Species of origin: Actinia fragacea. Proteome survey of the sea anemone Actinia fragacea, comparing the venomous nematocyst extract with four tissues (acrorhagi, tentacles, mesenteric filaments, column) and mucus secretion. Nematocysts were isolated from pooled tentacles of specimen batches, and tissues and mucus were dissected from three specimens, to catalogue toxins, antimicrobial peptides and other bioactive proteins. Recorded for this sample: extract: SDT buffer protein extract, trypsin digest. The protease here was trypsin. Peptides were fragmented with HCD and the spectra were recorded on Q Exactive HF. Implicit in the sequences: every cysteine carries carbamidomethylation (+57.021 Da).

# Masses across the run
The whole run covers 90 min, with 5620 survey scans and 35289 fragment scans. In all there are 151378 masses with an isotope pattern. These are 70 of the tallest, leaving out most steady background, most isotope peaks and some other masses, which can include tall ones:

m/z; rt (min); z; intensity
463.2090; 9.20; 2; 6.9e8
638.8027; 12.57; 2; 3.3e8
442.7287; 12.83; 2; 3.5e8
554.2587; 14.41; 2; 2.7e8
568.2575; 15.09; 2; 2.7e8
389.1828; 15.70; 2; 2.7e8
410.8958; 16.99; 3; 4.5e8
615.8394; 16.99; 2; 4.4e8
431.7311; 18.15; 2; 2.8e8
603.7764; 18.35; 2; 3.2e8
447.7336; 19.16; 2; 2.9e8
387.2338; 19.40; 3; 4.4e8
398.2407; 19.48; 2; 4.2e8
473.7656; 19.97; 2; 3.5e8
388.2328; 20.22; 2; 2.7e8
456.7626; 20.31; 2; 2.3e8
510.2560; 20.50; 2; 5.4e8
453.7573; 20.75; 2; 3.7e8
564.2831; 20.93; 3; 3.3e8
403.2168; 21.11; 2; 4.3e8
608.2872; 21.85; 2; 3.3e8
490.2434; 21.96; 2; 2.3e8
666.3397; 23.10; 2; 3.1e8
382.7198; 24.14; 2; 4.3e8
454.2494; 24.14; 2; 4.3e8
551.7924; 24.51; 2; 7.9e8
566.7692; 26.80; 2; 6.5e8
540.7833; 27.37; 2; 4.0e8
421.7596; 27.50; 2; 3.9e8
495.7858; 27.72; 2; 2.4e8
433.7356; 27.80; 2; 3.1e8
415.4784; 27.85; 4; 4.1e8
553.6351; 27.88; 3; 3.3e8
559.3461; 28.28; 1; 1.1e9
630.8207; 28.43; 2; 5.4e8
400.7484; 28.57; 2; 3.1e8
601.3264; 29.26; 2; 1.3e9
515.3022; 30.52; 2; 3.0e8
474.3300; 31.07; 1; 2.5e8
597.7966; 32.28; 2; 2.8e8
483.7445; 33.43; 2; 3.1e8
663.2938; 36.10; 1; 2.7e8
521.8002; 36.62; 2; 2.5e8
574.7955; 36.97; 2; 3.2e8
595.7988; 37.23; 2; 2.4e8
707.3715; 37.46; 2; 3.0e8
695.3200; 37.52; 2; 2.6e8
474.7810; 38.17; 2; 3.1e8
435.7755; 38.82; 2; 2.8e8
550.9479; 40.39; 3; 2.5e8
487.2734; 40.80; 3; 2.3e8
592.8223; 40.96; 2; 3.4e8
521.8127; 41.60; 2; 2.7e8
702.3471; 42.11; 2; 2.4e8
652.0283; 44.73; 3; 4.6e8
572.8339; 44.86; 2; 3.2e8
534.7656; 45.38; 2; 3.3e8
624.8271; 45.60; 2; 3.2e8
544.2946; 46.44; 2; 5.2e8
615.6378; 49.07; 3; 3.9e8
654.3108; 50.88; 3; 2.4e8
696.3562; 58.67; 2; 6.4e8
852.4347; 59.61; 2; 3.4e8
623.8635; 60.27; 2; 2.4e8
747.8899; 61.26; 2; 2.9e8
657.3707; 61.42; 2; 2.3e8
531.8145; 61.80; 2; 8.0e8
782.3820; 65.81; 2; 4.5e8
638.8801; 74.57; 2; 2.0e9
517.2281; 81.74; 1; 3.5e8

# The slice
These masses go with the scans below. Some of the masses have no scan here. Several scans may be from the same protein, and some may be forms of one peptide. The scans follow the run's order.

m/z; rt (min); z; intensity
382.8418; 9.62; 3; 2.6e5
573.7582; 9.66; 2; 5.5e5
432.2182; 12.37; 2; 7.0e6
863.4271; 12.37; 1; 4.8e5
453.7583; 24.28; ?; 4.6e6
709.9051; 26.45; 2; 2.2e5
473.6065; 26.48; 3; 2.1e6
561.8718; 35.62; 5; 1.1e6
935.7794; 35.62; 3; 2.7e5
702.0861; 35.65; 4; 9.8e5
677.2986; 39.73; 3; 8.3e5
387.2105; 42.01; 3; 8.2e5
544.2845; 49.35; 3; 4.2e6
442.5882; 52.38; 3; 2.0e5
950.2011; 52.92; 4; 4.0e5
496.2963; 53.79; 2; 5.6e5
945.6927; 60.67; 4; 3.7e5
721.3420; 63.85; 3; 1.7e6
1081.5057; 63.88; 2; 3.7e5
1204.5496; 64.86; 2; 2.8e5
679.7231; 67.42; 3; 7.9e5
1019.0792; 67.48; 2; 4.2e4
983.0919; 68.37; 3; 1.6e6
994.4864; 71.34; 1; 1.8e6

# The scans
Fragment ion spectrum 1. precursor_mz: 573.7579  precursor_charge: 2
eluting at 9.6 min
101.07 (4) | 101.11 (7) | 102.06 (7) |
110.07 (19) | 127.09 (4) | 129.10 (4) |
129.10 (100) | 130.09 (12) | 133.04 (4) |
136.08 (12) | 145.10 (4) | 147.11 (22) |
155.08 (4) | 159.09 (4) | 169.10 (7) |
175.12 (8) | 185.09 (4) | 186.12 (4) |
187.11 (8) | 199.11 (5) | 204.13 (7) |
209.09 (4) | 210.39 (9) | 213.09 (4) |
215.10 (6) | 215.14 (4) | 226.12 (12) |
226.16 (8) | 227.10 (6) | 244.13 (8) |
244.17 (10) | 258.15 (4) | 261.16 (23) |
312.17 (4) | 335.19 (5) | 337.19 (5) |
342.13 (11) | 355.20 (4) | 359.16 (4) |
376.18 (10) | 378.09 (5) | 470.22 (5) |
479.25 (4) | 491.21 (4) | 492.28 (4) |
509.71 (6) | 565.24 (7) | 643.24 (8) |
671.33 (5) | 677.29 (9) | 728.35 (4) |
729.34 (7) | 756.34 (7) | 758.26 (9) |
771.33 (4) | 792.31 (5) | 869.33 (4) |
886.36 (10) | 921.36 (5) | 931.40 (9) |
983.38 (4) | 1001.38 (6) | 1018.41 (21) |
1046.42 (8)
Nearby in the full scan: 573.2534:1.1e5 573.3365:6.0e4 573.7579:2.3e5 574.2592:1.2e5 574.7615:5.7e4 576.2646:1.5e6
Ions assigned: 147.11: y1, 261.16: y2, 376.18: y3, 491.21: y4, 677.29: y5, 792.31: y6, 921.36: y7, 1018.41: y8, 509.71: y8 2+, 226.16: b2, 355.20: b3, 470.22: b4, 771.33: b6, 886.36: b7, 129.10: y1-H2O, 130.09: y1-NH3, 244.13: y2-NH3, 359.16: y3-NH3, 1001.38: y8-NH3, 337.19: b3-H2O, 227.10: b4-NH3 2+, 869.33: b7-NH3, 983.38: b8-NH3, 101.11: a1, 565.24: p-NH3 2+, 342.13: int. PED, 643.24: int. PEDWD, 758.26: int. PEDWDD, 102.06: imm. E, 159.09: imm. W
Interpretation: KPEDWDDNK
ID confidence: secure

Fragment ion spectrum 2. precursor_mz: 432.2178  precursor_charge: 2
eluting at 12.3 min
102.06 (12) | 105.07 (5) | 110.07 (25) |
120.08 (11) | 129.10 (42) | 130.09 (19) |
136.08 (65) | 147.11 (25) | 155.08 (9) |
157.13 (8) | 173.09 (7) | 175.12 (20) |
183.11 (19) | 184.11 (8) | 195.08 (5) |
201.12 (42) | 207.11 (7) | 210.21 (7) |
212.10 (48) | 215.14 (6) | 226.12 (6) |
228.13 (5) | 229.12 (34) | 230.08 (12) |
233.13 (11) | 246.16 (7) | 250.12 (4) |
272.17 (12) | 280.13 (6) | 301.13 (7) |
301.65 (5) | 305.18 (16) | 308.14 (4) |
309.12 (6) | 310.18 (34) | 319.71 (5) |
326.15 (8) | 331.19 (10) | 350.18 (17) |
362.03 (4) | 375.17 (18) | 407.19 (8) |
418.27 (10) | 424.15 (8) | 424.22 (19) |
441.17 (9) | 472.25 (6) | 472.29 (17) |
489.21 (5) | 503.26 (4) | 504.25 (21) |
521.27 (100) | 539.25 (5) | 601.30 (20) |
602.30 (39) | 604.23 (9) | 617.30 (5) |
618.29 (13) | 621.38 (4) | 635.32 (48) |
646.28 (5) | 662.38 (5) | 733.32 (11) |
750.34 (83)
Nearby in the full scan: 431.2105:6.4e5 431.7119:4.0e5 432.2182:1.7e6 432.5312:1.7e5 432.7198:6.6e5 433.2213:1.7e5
Ions assigned: 147.11: y1, 310.18: y2, 424.22: y3, 521.27: y4, 635.32: y5, 750.34: y6, 229.12: b2, 129.10: y1-H2O, 130.09: y1-NH3, 407.19: y3-NH3, 503.26: y4-H2O, 504.25: y4-NH3, 618.29: y5-NH3, 733.32: y6-NH3, 201.12: a2, 184.11: int. NP-CO, 212.10: int. NP, 230.08: int. DN, 326.15: int. NPN, 375.17: int. PNY, 441.17: int. DNPN, 489.21: int. NPNY, 136.08: imm. Y
Interpretation: IDNPNYK
ID confidence: secure

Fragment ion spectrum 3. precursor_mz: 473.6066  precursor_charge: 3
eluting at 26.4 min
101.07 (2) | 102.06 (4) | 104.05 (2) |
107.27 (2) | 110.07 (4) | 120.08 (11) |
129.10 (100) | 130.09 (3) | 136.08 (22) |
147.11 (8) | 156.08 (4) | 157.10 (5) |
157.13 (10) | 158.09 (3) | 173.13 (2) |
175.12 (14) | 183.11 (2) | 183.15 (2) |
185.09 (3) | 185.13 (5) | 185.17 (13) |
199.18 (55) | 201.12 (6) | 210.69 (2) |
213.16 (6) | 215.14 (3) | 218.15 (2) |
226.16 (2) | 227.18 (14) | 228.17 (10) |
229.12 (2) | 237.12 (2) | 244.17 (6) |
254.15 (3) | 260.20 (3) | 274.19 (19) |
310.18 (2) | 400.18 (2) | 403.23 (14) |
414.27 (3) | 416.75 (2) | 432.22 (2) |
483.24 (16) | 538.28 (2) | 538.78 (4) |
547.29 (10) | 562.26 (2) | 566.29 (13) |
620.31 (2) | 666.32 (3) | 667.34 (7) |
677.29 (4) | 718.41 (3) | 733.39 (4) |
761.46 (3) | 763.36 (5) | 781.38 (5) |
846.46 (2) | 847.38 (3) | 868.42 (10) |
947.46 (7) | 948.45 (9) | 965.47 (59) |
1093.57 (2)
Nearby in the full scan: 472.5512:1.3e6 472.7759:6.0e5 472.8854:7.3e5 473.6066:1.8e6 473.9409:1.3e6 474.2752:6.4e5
Ions assigned: 175.12: y1, 274.19: y2, 403.23: y3, 566.29: y4, 667.34: y5, 781.38: y6, 868.42: y7, 965.47: y8, 483.24: y8 2+, 1093.57: y9, 547.29: y9 2+, 227.18: b2, 158.09: y1-NH3, 947.46: y8-H2O, 948.45: y8-NH3, 538.28: y9-H2O 2+, 538.78: y9-NH3 2+, 199.18: a2, 157.10: int. PS-CO, 185.09: int. PS, 185.17: int. IV-CO, 201.12: int. EV-CO, 213.16: int. IV, 226.16: int. KP, 228.17: int. VK, 229.12: int. EV, 400.18: int. PSNT, 102.06: imm. E, 136.08: imm. Y
Interpretation: LIVKPSNTYEVR
ID confidence: secure

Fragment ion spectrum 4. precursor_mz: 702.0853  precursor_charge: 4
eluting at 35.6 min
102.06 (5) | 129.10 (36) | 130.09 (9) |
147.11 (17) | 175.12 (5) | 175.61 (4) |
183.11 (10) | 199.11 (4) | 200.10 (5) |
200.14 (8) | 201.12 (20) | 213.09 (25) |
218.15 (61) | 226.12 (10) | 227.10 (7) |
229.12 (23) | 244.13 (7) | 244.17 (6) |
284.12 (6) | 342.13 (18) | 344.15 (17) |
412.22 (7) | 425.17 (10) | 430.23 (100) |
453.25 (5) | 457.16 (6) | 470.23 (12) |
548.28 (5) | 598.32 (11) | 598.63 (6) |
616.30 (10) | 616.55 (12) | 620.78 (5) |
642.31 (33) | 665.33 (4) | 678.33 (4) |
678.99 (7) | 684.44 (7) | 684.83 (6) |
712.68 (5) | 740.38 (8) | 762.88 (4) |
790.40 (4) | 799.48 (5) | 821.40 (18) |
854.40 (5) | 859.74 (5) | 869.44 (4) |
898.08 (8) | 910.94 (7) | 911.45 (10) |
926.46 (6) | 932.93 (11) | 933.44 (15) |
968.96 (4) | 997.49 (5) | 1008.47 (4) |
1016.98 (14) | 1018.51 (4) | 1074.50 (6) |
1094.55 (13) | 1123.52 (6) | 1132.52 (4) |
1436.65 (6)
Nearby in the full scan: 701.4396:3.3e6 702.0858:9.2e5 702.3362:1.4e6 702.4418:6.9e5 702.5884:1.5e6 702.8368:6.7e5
Ions assigned: 147.11: y1, 218.15: y2, 430.23: y4, 642.31: y6, 869.44: y8, 997.49: y9, 1094.55: y10, 932.93: y16 2+, 821.40: y21 3+, 616.30: y21 4+, 859.74: y22 3+, 898.08: y23 3+, 229.12: b2, 344.15: b3, 968.96: b16 2+, 129.10: y1-H2O, 130.09: y1-NH3, 200.14: y2-H2O, 412.22: y4-H2O, 201.12: a2, 199.11: int. PE-CO, 213.09: int. DP, 226.12: int. PQ, 227.10: int. PE, 244.13: int. DK, 284.12: int. PDA, 342.13: int. DPE, 425.17: int. PDPD, 453.25: int. PQNI, 457.16: int. DDPE, 470.23: int. PEDK, 598.32: int. PEDKK, 665.33: int. PQNIPD, 102.06: imm. E, 616.55: y21 4+ 13C, 933.44: y16 2+ 13C
Interpretation: IDDPEDKKPEDWDKPQNIPDPDAK
ID confidence: probable

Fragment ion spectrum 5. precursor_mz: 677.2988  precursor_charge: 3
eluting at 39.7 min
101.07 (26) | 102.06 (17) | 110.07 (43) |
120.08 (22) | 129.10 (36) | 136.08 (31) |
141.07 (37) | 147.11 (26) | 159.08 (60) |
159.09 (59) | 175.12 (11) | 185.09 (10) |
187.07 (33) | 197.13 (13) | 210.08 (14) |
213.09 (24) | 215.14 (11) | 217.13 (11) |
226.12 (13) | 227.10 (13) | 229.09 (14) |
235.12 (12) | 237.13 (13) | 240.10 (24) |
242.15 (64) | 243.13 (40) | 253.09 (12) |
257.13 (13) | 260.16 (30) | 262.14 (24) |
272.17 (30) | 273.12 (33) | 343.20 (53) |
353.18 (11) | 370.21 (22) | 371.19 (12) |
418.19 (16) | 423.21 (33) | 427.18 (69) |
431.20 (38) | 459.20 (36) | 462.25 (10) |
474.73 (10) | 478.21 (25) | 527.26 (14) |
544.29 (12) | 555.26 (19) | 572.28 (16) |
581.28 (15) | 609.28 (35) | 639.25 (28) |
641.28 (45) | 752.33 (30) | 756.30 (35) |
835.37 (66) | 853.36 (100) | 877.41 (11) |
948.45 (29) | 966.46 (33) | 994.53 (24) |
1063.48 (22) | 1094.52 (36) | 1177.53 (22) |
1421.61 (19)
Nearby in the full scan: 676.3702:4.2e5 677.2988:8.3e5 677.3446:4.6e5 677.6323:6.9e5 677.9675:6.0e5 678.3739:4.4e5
Ions assigned: 147.11: y1, 262.14: y2, 478.21: y4, 641.28: y5, 756.30: y6, 853.36: y7, 427.18: y7 2+, 1421.61: y12, 187.07: b2, 609.28: b5, 835.37: b7, 418.19: b7 2+, 948.45: b8, 474.73: b8 2+, 1063.48: b9, 1177.53: b10, 129.10: y1-H2O, 159.08: a2, 581.28: a5, 185.09: int. PD-CO, 213.09: int. PD, 215.14: int. EI-CO, 227.10: int. PE, 235.12: int. HP, 237.13: int. VH, 243.13: int. EI, 423.21: int. WVH, 102.06: imm. E, 110.07: imm. H, 136.08: imm. Y, 159.09: imm. W
Interpretation: GEWVHPEIDNPDYSEDK
ID confidence: secure

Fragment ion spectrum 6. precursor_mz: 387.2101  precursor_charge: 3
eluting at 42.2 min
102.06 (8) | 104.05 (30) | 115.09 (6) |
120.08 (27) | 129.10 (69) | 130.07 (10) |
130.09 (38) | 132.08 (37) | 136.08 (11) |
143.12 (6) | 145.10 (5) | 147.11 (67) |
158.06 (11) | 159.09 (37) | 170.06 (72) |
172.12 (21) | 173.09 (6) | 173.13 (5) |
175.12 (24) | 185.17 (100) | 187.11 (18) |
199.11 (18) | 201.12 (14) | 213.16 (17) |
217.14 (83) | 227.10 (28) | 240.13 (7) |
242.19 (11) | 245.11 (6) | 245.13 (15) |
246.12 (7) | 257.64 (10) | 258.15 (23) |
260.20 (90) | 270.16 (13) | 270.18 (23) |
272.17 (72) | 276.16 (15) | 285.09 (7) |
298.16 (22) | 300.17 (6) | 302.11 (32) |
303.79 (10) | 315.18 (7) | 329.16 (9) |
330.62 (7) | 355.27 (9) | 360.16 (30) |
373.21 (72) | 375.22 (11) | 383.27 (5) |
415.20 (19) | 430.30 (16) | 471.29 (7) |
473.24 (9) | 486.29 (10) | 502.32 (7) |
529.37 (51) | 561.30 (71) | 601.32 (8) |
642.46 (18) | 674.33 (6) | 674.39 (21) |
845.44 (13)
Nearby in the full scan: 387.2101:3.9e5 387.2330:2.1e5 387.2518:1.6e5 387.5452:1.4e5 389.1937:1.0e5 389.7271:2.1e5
Ions assigned: 147.11: y1, 276.16: y2, 373.21: y3, 187.11: y3 2+, 486.29: y4, 601.32: y5, 845.44: y7, 315.18: b2, 674.33: b5, 129.10: y1-H2O, 130.09: y1-NH3, 258.15: y2-H2O, 298.16: b2-NH3, 329.16: b5-NH3 2+, 360.16: int. PFD, 473.24: int. PFDL, 102.06: imm. E, 120.08: imm. F, 159.09: imm. W
Interpretation: WKPFDLPEK
ID confidence: secure

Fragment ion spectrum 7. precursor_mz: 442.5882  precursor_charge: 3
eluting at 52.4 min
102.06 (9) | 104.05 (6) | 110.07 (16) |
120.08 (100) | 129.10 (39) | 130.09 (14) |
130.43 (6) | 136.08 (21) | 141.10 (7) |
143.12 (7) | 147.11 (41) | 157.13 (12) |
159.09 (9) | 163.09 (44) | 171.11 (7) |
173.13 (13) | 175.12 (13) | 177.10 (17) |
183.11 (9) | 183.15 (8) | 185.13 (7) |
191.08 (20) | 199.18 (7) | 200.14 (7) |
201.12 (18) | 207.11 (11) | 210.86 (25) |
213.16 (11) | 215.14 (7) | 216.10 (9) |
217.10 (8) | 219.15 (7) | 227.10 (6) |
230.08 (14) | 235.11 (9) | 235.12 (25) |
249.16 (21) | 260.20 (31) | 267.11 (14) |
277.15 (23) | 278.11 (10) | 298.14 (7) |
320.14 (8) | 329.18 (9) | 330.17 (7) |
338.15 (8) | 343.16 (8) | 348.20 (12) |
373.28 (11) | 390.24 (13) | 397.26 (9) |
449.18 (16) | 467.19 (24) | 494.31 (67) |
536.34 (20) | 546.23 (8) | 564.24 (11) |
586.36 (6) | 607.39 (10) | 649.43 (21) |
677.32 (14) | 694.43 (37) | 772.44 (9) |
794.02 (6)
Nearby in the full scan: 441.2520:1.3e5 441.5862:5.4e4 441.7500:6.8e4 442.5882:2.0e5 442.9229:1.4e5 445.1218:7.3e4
Ions assigned: 147.11: y1, 260.20: y2, 373.28: y3, 536.34: y4, 649.43: y5, 267.11: b2, 338.15: b3, 467.19: b4, 564.24: b5, 677.32: b6, 129.10: y1-H2O, 130.09: y1-NH3, 320.14: b3-H2O, 449.18: b4-H2O, 546.23: b5-H2O, 330.17: b6-H2O 2+, 102.06: a1, 298.14: int. AEP, 390.24: int. LLY, 110.07: imm. H, 136.08: imm. Y
Interpretation: EHAEPLLYLIK
ID confidence: secure

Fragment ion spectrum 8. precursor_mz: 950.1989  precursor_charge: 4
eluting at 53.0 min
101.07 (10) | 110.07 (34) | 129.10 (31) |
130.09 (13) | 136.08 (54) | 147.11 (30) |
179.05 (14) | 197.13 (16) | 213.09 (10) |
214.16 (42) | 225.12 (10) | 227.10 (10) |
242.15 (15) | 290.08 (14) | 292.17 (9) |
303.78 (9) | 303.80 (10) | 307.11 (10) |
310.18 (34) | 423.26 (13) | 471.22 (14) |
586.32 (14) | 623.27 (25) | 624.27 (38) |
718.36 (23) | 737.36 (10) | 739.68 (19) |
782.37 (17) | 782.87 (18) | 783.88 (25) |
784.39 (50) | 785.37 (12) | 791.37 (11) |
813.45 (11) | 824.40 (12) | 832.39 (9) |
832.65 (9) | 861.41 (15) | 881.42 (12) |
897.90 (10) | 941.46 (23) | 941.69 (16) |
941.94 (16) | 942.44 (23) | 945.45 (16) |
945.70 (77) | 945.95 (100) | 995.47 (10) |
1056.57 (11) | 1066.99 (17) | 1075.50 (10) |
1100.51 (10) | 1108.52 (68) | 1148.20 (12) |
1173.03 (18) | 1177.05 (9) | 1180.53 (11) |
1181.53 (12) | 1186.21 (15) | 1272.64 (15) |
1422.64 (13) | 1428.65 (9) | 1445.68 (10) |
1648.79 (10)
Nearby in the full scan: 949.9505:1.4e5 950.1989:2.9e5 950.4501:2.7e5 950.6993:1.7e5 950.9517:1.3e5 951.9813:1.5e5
Ions assigned: 147.11: y1, 310.18: y2, 423.26: y3, 586.32: y4, 813.45: y6, 1056.57: y8, 1272.64: y10, 718.36: y11 2+, 824.40: y13 2+, 881.42: y14 2+, 995.47: y16 2+, 1108.52: y18 2+, 1177.05: y19 2+, 242.15: b2, 471.22: b4, 791.37: b13 2+, 1075.50: b18 2+, 1181.53: b20 2+, 129.10: y1-H2O, 130.09: y1-NH3, 292.17: y2-H2O, 225.12: b2-NH3, 782.37: b13-H2O 2+, 782.87: b13-NH3 2+, 1066.99: b18-NH3 2+, 1173.03: b20-NH3 2+, 101.07: a1, 214.16: a2, 945.45: p-H2O 4+, 945.70: p-NH3 4+, 213.09: int. PD, 227.10: int. PE, 110.07: imm. H, 136.08: imm. Y, 945.95: p-NH3 4+ 13C
Interpretation: QIDNPNYKGEWVHPEIDNPDYSEDKNLYLYK isolated at M+1
ID confidence: probable
Runners-up: QIDNPN(deam)YKGEWVHPEIDNPDYSEDKNLYLYK - outside chance
The extra dalton could be deamidation or an isotope peak.

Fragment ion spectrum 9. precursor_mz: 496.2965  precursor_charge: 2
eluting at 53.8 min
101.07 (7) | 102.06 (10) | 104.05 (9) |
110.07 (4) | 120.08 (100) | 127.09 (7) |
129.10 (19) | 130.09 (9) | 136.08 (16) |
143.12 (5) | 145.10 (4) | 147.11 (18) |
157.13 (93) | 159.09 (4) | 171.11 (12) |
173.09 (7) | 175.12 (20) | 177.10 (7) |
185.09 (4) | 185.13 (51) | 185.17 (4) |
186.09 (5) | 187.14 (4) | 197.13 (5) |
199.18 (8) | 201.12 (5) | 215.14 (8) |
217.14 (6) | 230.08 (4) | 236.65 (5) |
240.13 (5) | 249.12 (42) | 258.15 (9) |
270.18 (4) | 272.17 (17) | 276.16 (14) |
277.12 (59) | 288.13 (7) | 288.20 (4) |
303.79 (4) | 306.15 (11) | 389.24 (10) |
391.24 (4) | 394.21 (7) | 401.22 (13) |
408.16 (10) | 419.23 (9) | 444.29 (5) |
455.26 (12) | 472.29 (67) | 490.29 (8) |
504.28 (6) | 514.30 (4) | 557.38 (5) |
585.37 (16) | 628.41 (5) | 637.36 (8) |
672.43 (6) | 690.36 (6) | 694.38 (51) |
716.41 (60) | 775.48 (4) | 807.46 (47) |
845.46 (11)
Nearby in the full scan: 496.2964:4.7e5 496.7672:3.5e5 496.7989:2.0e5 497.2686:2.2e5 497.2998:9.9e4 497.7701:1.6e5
Ions assigned: 147.11: y1, 276.16: y2, 389.24: y3, 490.29: y4, 637.36: y5, 694.38: y6, 807.46: y7, 185.13: b2, 129.10: y1-H2O, 130.09: y1-NH3, 258.15: y2-H2O, 157.13: a2, 143.12: int. LG-CO, 171.11: int. LG, 187.14: int. TI-CO, 197.13: int. TI-H2O, 215.14: int. TI, 249.12: int. FT, 288.13: int. GFT-H2O, 306.15: int. GFT, 419.23: int. LGFT, 102.06: imm. E, 120.08: imm. F
Interpretation: ALLGFTIEK
ID confidence: secure

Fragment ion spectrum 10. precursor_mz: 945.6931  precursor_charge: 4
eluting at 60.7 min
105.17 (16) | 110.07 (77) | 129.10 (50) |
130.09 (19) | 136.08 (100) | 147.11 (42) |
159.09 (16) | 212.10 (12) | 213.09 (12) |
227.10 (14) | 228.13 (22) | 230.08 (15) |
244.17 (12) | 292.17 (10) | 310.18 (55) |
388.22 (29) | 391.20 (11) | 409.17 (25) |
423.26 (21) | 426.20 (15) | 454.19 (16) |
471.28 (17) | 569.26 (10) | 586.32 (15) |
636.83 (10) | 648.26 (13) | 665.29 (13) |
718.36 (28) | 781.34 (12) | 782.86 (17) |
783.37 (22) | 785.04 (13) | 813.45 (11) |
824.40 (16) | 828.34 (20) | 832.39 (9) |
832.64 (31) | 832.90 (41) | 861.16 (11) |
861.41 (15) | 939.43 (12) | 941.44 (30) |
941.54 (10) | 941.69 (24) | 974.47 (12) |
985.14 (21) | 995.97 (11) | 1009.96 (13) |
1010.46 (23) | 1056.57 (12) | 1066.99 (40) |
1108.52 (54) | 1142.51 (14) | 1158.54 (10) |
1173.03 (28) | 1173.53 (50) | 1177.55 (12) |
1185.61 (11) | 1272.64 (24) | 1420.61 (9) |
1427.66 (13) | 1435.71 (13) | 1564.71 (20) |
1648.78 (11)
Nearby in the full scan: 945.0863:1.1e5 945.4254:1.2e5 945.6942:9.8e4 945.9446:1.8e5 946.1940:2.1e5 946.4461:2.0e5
Ions assigned: 147.11: y1, 310.18: y2, 423.26: y3, 586.32: y4, 813.45: y6, 941.54: y7, 471.28: y7 2+, 1056.57: y8, 1185.61: y9, 1272.64: y10, 636.83: y10 2+, 1435.71: y11, 718.36: y11 2+, 824.40: y13 2+, 1108.52: y18 2+, 785.04: y19 3+, 454.19: b4, 665.29: b6, 828.34: b7, 1142.51: b10, 1427.66: b12, 1564.71: b13, 782.86: b13 2+, 1009.96: b17 2+, 1066.99: b18 2+, 1173.03: b20 2+, 129.10: y1-H2O, 130.09: y1-NH3, 292.17: y2-H2O, 648.26: b6-NH3, 939.43: b8-NH3, 426.20: a4, 941.44: p-NH3 4+, 212.10: int. NP, 213.09: int. PD, 227.10: int. PE, 228.13: int. NL, 230.08: int. DN, 391.20: int. NLY, 569.26: int. PEIDN, 110.07: imm. H, 136.08: imm. Y, 159.09: imm. W, 783.37: b13 2+ 13C, 941.69: p-NH3 4+ 13C, 1010.46: b17 2+ 13C, 1173.53: b20 2+ 13C
Interpretation: (pyro)-QIDNPNYKGEWVHPEIDNPDYSEDKNLYLYK
ID confidence: secure

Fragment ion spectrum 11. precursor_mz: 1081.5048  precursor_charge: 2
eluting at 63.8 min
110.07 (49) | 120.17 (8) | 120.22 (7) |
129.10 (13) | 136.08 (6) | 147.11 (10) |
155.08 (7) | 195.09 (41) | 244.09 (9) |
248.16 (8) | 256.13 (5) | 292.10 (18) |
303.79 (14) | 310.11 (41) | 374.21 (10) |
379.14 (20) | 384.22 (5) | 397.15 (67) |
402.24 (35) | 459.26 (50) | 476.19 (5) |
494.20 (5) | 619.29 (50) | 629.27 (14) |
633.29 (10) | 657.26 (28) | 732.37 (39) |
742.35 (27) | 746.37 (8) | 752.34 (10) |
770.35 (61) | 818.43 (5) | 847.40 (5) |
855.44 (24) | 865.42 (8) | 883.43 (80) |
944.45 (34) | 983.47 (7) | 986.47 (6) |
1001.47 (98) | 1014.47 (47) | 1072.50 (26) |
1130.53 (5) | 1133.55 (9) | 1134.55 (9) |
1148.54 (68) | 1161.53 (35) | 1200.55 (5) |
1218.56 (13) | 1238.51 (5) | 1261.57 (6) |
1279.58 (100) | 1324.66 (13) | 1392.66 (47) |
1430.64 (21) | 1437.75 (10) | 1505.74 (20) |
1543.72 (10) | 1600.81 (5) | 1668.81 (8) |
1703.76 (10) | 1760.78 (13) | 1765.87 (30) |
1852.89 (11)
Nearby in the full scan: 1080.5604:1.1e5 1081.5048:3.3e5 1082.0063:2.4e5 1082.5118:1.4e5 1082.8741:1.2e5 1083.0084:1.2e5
Ions assigned: 147.11: y1, 248.16: y2, 402.24: y4, 459.26: y5, 619.29: y6, 732.37: y7, 847.40: y8, 944.45: y9, 1001.47: y10, 1148.54: y11, 1279.58: y12, 1392.66: y13, 1505.74: y14, 1668.81: y15, 1765.87: y16, 1852.89: y17, 195.09: b2, 310.11: b3, 397.15: b4, 494.20: b5, 657.26: b6, 770.35: b7, 883.43: b8, 1014.47: b9, 1161.53: b10, 1218.56: b11, 1430.64: b13, 1543.72: b14, 1703.76: b15, 1760.78: b16, 129.10: y1-H2O, 384.22: y4-H2O, 983.47: y10-H2O, 1130.53: y11-H2O, 1261.57: y12-H2O, 292.10: b3-H2O, 379.14: b4-H2O, 476.19: b5-H2O, 752.34: b7-H2O, 865.42: b8-H2O, 1200.55: b11-H2O, 629.27: a6, 742.35: a7, 855.44: a8, 986.47: a9, 1133.55: a10, 1072.50: p-H2O 2+, 155.08: int. GP, 256.13: int. PGT, 374.21: int. PYL, 110.07: imm. H, 136.08: imm. Y, 1134.55: a10 13C
Interpretation: HGDSPYLIMFGPDICGPGTK
ID confidence: secure

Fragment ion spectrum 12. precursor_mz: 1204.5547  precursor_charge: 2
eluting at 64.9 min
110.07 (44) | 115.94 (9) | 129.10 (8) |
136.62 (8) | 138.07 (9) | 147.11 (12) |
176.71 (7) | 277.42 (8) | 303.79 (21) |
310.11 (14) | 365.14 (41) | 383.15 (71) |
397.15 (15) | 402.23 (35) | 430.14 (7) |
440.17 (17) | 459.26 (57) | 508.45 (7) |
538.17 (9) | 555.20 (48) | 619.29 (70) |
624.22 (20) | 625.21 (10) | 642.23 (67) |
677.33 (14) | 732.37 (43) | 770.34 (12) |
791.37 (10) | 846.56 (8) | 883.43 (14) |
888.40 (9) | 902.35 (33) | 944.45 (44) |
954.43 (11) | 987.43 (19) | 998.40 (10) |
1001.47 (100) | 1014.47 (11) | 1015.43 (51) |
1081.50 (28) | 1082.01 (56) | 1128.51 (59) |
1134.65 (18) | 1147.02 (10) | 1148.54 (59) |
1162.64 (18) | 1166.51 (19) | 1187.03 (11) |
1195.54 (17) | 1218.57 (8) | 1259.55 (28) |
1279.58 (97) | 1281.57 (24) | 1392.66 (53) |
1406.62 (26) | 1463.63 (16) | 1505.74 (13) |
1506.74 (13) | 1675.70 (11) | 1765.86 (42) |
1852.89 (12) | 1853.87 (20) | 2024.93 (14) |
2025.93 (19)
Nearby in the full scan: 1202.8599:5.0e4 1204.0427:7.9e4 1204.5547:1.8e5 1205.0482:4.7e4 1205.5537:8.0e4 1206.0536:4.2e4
Ions assigned: 147.11: y1, 402.23: y4, 459.26: y5, 619.29: y6, 732.37: y7, 944.45: y9, 1001.47: y10, 1148.54: y11, 1279.58: y12, 1392.66: y13, 1505.74: y14, 1765.86: y16, 883.43: y16 2+, 1852.89: y17, 2024.93: y19, 1081.50: y20 2+, 1147.02: y21 2+, 383.15: b3, 440.17: b4, 555.20: b5, 642.23: b6, 902.35: b8, 1015.43: b9, 1128.51: b10, 1259.55: b11, 1406.62: b12, 1463.63: b13, 1675.70: b15, 129.10: y1-H2O, 365.14: b3-H2O, 538.17: b5-NH3, 624.22: b6-H2O, 625.21: b6-NH3, 998.40: b9-NH3, 987.43: a9, 1195.54: p-NH3 2+, 310.11: int. HGD, 397.15: int. HGDS, 110.07: imm. H, 1082.01: y20 2+ 13C, 1506.74: y14 13C, 1853.87: y17 13C, 2025.93: y19 13C
Interpretation: NMHGDSPYLIMFGPDICGPGTK isolated at M+1
ID confidence: secure

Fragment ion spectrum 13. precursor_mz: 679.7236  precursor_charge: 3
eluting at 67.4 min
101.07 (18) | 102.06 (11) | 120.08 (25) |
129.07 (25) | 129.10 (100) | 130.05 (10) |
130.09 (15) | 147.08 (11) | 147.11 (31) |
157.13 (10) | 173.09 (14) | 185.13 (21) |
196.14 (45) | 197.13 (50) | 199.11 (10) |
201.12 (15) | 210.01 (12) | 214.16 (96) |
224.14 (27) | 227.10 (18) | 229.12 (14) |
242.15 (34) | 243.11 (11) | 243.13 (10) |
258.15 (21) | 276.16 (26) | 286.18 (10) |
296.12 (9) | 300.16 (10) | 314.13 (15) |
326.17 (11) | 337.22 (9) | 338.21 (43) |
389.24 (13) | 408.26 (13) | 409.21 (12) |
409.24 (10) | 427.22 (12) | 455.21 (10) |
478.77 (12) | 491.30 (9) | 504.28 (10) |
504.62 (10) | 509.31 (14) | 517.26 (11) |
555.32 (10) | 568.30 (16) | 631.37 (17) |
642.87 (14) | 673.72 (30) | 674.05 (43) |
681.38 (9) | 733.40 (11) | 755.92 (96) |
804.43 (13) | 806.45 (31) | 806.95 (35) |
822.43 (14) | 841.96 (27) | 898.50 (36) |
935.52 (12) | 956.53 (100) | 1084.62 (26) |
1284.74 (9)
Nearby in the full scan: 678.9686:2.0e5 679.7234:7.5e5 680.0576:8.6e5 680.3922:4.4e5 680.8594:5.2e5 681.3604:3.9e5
Ions assigned: 147.11: y1, 276.16: y2, 389.24: y3, 631.37: y5, 956.53: y8, 478.77: y8 2+, 1084.62: y9, 1284.74: y11, 642.87: y11 2+, 755.92: y13 2+, 806.45: y14 2+, 841.96: y15 2+, 898.50: y16 2+, 242.15: b2, 129.10: y1-H2O, 130.09: y1-NH3, 258.15: y2-H2O, 224.14: b2-H2O, 337.22: b3-H2O, 338.21: b3-NH3, 408.26: b4-H2O, 409.24: b4-NH3, 509.31: b5-H2O, 822.43: b8-H2O, 935.52: b9-H2O, 101.07: a1, 214.16: a2, 673.72: p-H2O 3+, 674.05: p-NH3 3+, 157.13: int. LA-CO, 173.09: int. AT, 185.13: int. LA, 199.11: int. TP, 201.12: int. SI, 227.10: int. PE, 229.12: int. LD, 243.13: int. EL, 286.18: int. LAT, 296.12: int. PES-H2O, 314.13: int. PES, 326.17: int. PLD, 427.22: int. PESI, 455.21: int. PLDE, 555.32: int. PESIK, 568.30: int. PLDEL, 681.38: int. PLDELL, 102.06: imm. E, 806.95: y14 2+ 13C
Interpretation: QILATPESIKPLDELLEK
ID confidence: secure

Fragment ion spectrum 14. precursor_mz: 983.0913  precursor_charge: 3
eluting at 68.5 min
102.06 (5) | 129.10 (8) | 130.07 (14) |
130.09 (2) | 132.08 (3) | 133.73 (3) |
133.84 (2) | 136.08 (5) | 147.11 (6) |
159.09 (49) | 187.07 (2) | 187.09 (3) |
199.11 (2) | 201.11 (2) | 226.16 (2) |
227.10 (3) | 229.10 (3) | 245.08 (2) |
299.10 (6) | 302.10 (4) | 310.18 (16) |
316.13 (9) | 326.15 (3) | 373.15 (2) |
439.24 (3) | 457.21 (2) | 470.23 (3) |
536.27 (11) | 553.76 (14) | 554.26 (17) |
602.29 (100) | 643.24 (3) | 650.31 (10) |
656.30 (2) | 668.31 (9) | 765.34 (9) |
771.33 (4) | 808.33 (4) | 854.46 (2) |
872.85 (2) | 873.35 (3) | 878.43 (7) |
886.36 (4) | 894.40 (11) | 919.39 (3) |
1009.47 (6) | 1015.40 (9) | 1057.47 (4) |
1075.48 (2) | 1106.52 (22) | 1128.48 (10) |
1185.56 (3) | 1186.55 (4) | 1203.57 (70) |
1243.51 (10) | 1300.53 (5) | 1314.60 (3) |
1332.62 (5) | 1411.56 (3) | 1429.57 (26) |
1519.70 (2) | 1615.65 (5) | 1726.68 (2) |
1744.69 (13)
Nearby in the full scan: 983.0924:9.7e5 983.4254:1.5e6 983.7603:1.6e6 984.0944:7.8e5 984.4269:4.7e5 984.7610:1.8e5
Ions assigned: 147.11: y1, 310.18: y2, 536.27: y4, 650.31: y5, 765.34: y6, 878.43: y7, 1009.47: y8, 1106.52: y9, 553.76: y9 2+, 1203.57: y10, 602.29: y10 2+, 1332.62: y11, 226.16: b2, 470.23: b4, 656.30: b5, 771.33: b6, 886.36: b7, 1015.40: b8, 1128.48: b9, 1243.51: b10, 1300.53: b11, 1429.57: b12, 1615.65: b13, 808.33: b13 2+, 1744.69: b14, 872.85: b14 2+, 129.10: y1-H2O, 130.09: y1-NH3, 1185.56: y10-H2O, 1186.55: y10-NH3, 1314.60: y11-H2O, 227.10: b4-NH3 2+, 1411.56: b12-H2O, 1726.68: b14-H2O, 187.07: int. GE, 201.11: int. PM-CO, 229.10: int. PM, 245.08: int. ED, 302.10: int. DGE, 316.13: int. EW, 326.15: int. PPM, 373.15: int. GEW, 439.24: int. PPMI, 457.21: int. PMID, 554.26: int. PPMID, 643.24: int. PEDWD, 668.31: int. PPMIDN, 102.06: imm. E, 136.08: imm. Y, 159.09: imm. W, 873.35: b14 2+ 13C
Interpretation: KPEDWDDEIDGEWEPPMIDNPEYK
ID confidence: secure

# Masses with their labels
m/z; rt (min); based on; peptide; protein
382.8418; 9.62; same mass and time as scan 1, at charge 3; KPEDWDDNK; Calreticulin (A0A6P8J0L6)
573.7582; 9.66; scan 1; KPEDWDDNK; Calreticulin (A0A6P8J0L6)
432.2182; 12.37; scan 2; IDNPNYK; Calreticulin (A0A6P8J0L6)
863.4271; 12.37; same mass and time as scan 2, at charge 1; IDNPNYK; Calreticulin (A0A6P8J0L6)
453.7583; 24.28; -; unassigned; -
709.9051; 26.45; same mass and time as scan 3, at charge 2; LIVKPSNTYEVR; Calreticulin (A0A6P8J0L6)
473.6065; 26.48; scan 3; LIVKPSNTYEVR; Calreticulin (A0A6P8J0L6)
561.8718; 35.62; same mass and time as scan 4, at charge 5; IDDPEDKKPEDWDKPQNIPDPDAK; Calreticulin (A0A6P8J0L6)
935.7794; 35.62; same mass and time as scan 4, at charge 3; IDDPEDKKPEDWDKPQNIPDPDAK; Calreticulin (A0A6P8J0L6)
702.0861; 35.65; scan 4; IDDPEDKKPEDWDKPQNIPDPDAK; Calreticulin (A0A6P8J0L6)
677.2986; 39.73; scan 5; GEWVHPEIDNPDYSEDK; Calreticulin (A0A6P8J0L6)
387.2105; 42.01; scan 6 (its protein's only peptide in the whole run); WKPFDLPEK; Homogentisate 1,2-dioxygenase (A0A6P8IQS8) (rests on one peptide)
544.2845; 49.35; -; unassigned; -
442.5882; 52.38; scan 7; EHAEPLLYLIK; Uncharacterized protein LOC116293405 (A0A6P8HNS4)
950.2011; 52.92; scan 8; QIDNPNYKGEWVHPEIDNPDYSEDKNLYLYK isolated at M+1; Calreticulin (A0A6P8J0L6)
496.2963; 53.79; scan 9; ALLGFTIEK; Uncharacterized protein LOC116293405 (A0A6P8HNS4)
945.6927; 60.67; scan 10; (pyro)-QIDNPNYKGEWVHPEIDNPDYSEDKNLYLYK; Calreticulin (A0A6P8J0L6)
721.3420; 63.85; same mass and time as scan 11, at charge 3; HGDSPYLIMFGPDICGPGTK; Calreticulin (A0A6P8J0L6)
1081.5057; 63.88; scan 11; HGDSPYLIMFGPDICGPGTK; Calreticulin (A0A6P8J0L6)
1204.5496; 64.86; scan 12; NMHGDSPYLIMFGPDICGPGTK isolated at M+1; Calreticulin (A0A6P8J0L6)
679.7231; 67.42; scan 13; QILATPESIKPLDELLEK; Uncharacterized protein LOC116293405 (A0A6P8HNS4)
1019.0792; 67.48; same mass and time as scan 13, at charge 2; QILATPESIKPLDELLEK; Uncharacterized protein LOC116293405 (A0A6P8HNS4)
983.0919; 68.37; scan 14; KPEDWDDEIDGEWEPPMIDNPEYK; Calreticulin (A0A6P8J0L6)
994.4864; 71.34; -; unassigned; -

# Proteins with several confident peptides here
- Scans 1, 2, 3, 4, 5, 8, 10, 11, 12 and 14: 9 peptides of Calreticulin (LOC116307343, A0A6P8J0L6, Actinia tenebrosa). These scans cover residues 120-141, 173-184, 214-222, 224-271 and 278-308 of its 439 residues.
- Scans 7, 9 and 13: 3 peptides of Uncharacterized protein LOC116293405 (LOC116293405, A0A6P8HNS4, Actinia tenebrosa). These scans cover residues 287-304, 337-345 and 389-399 of its 468 residues.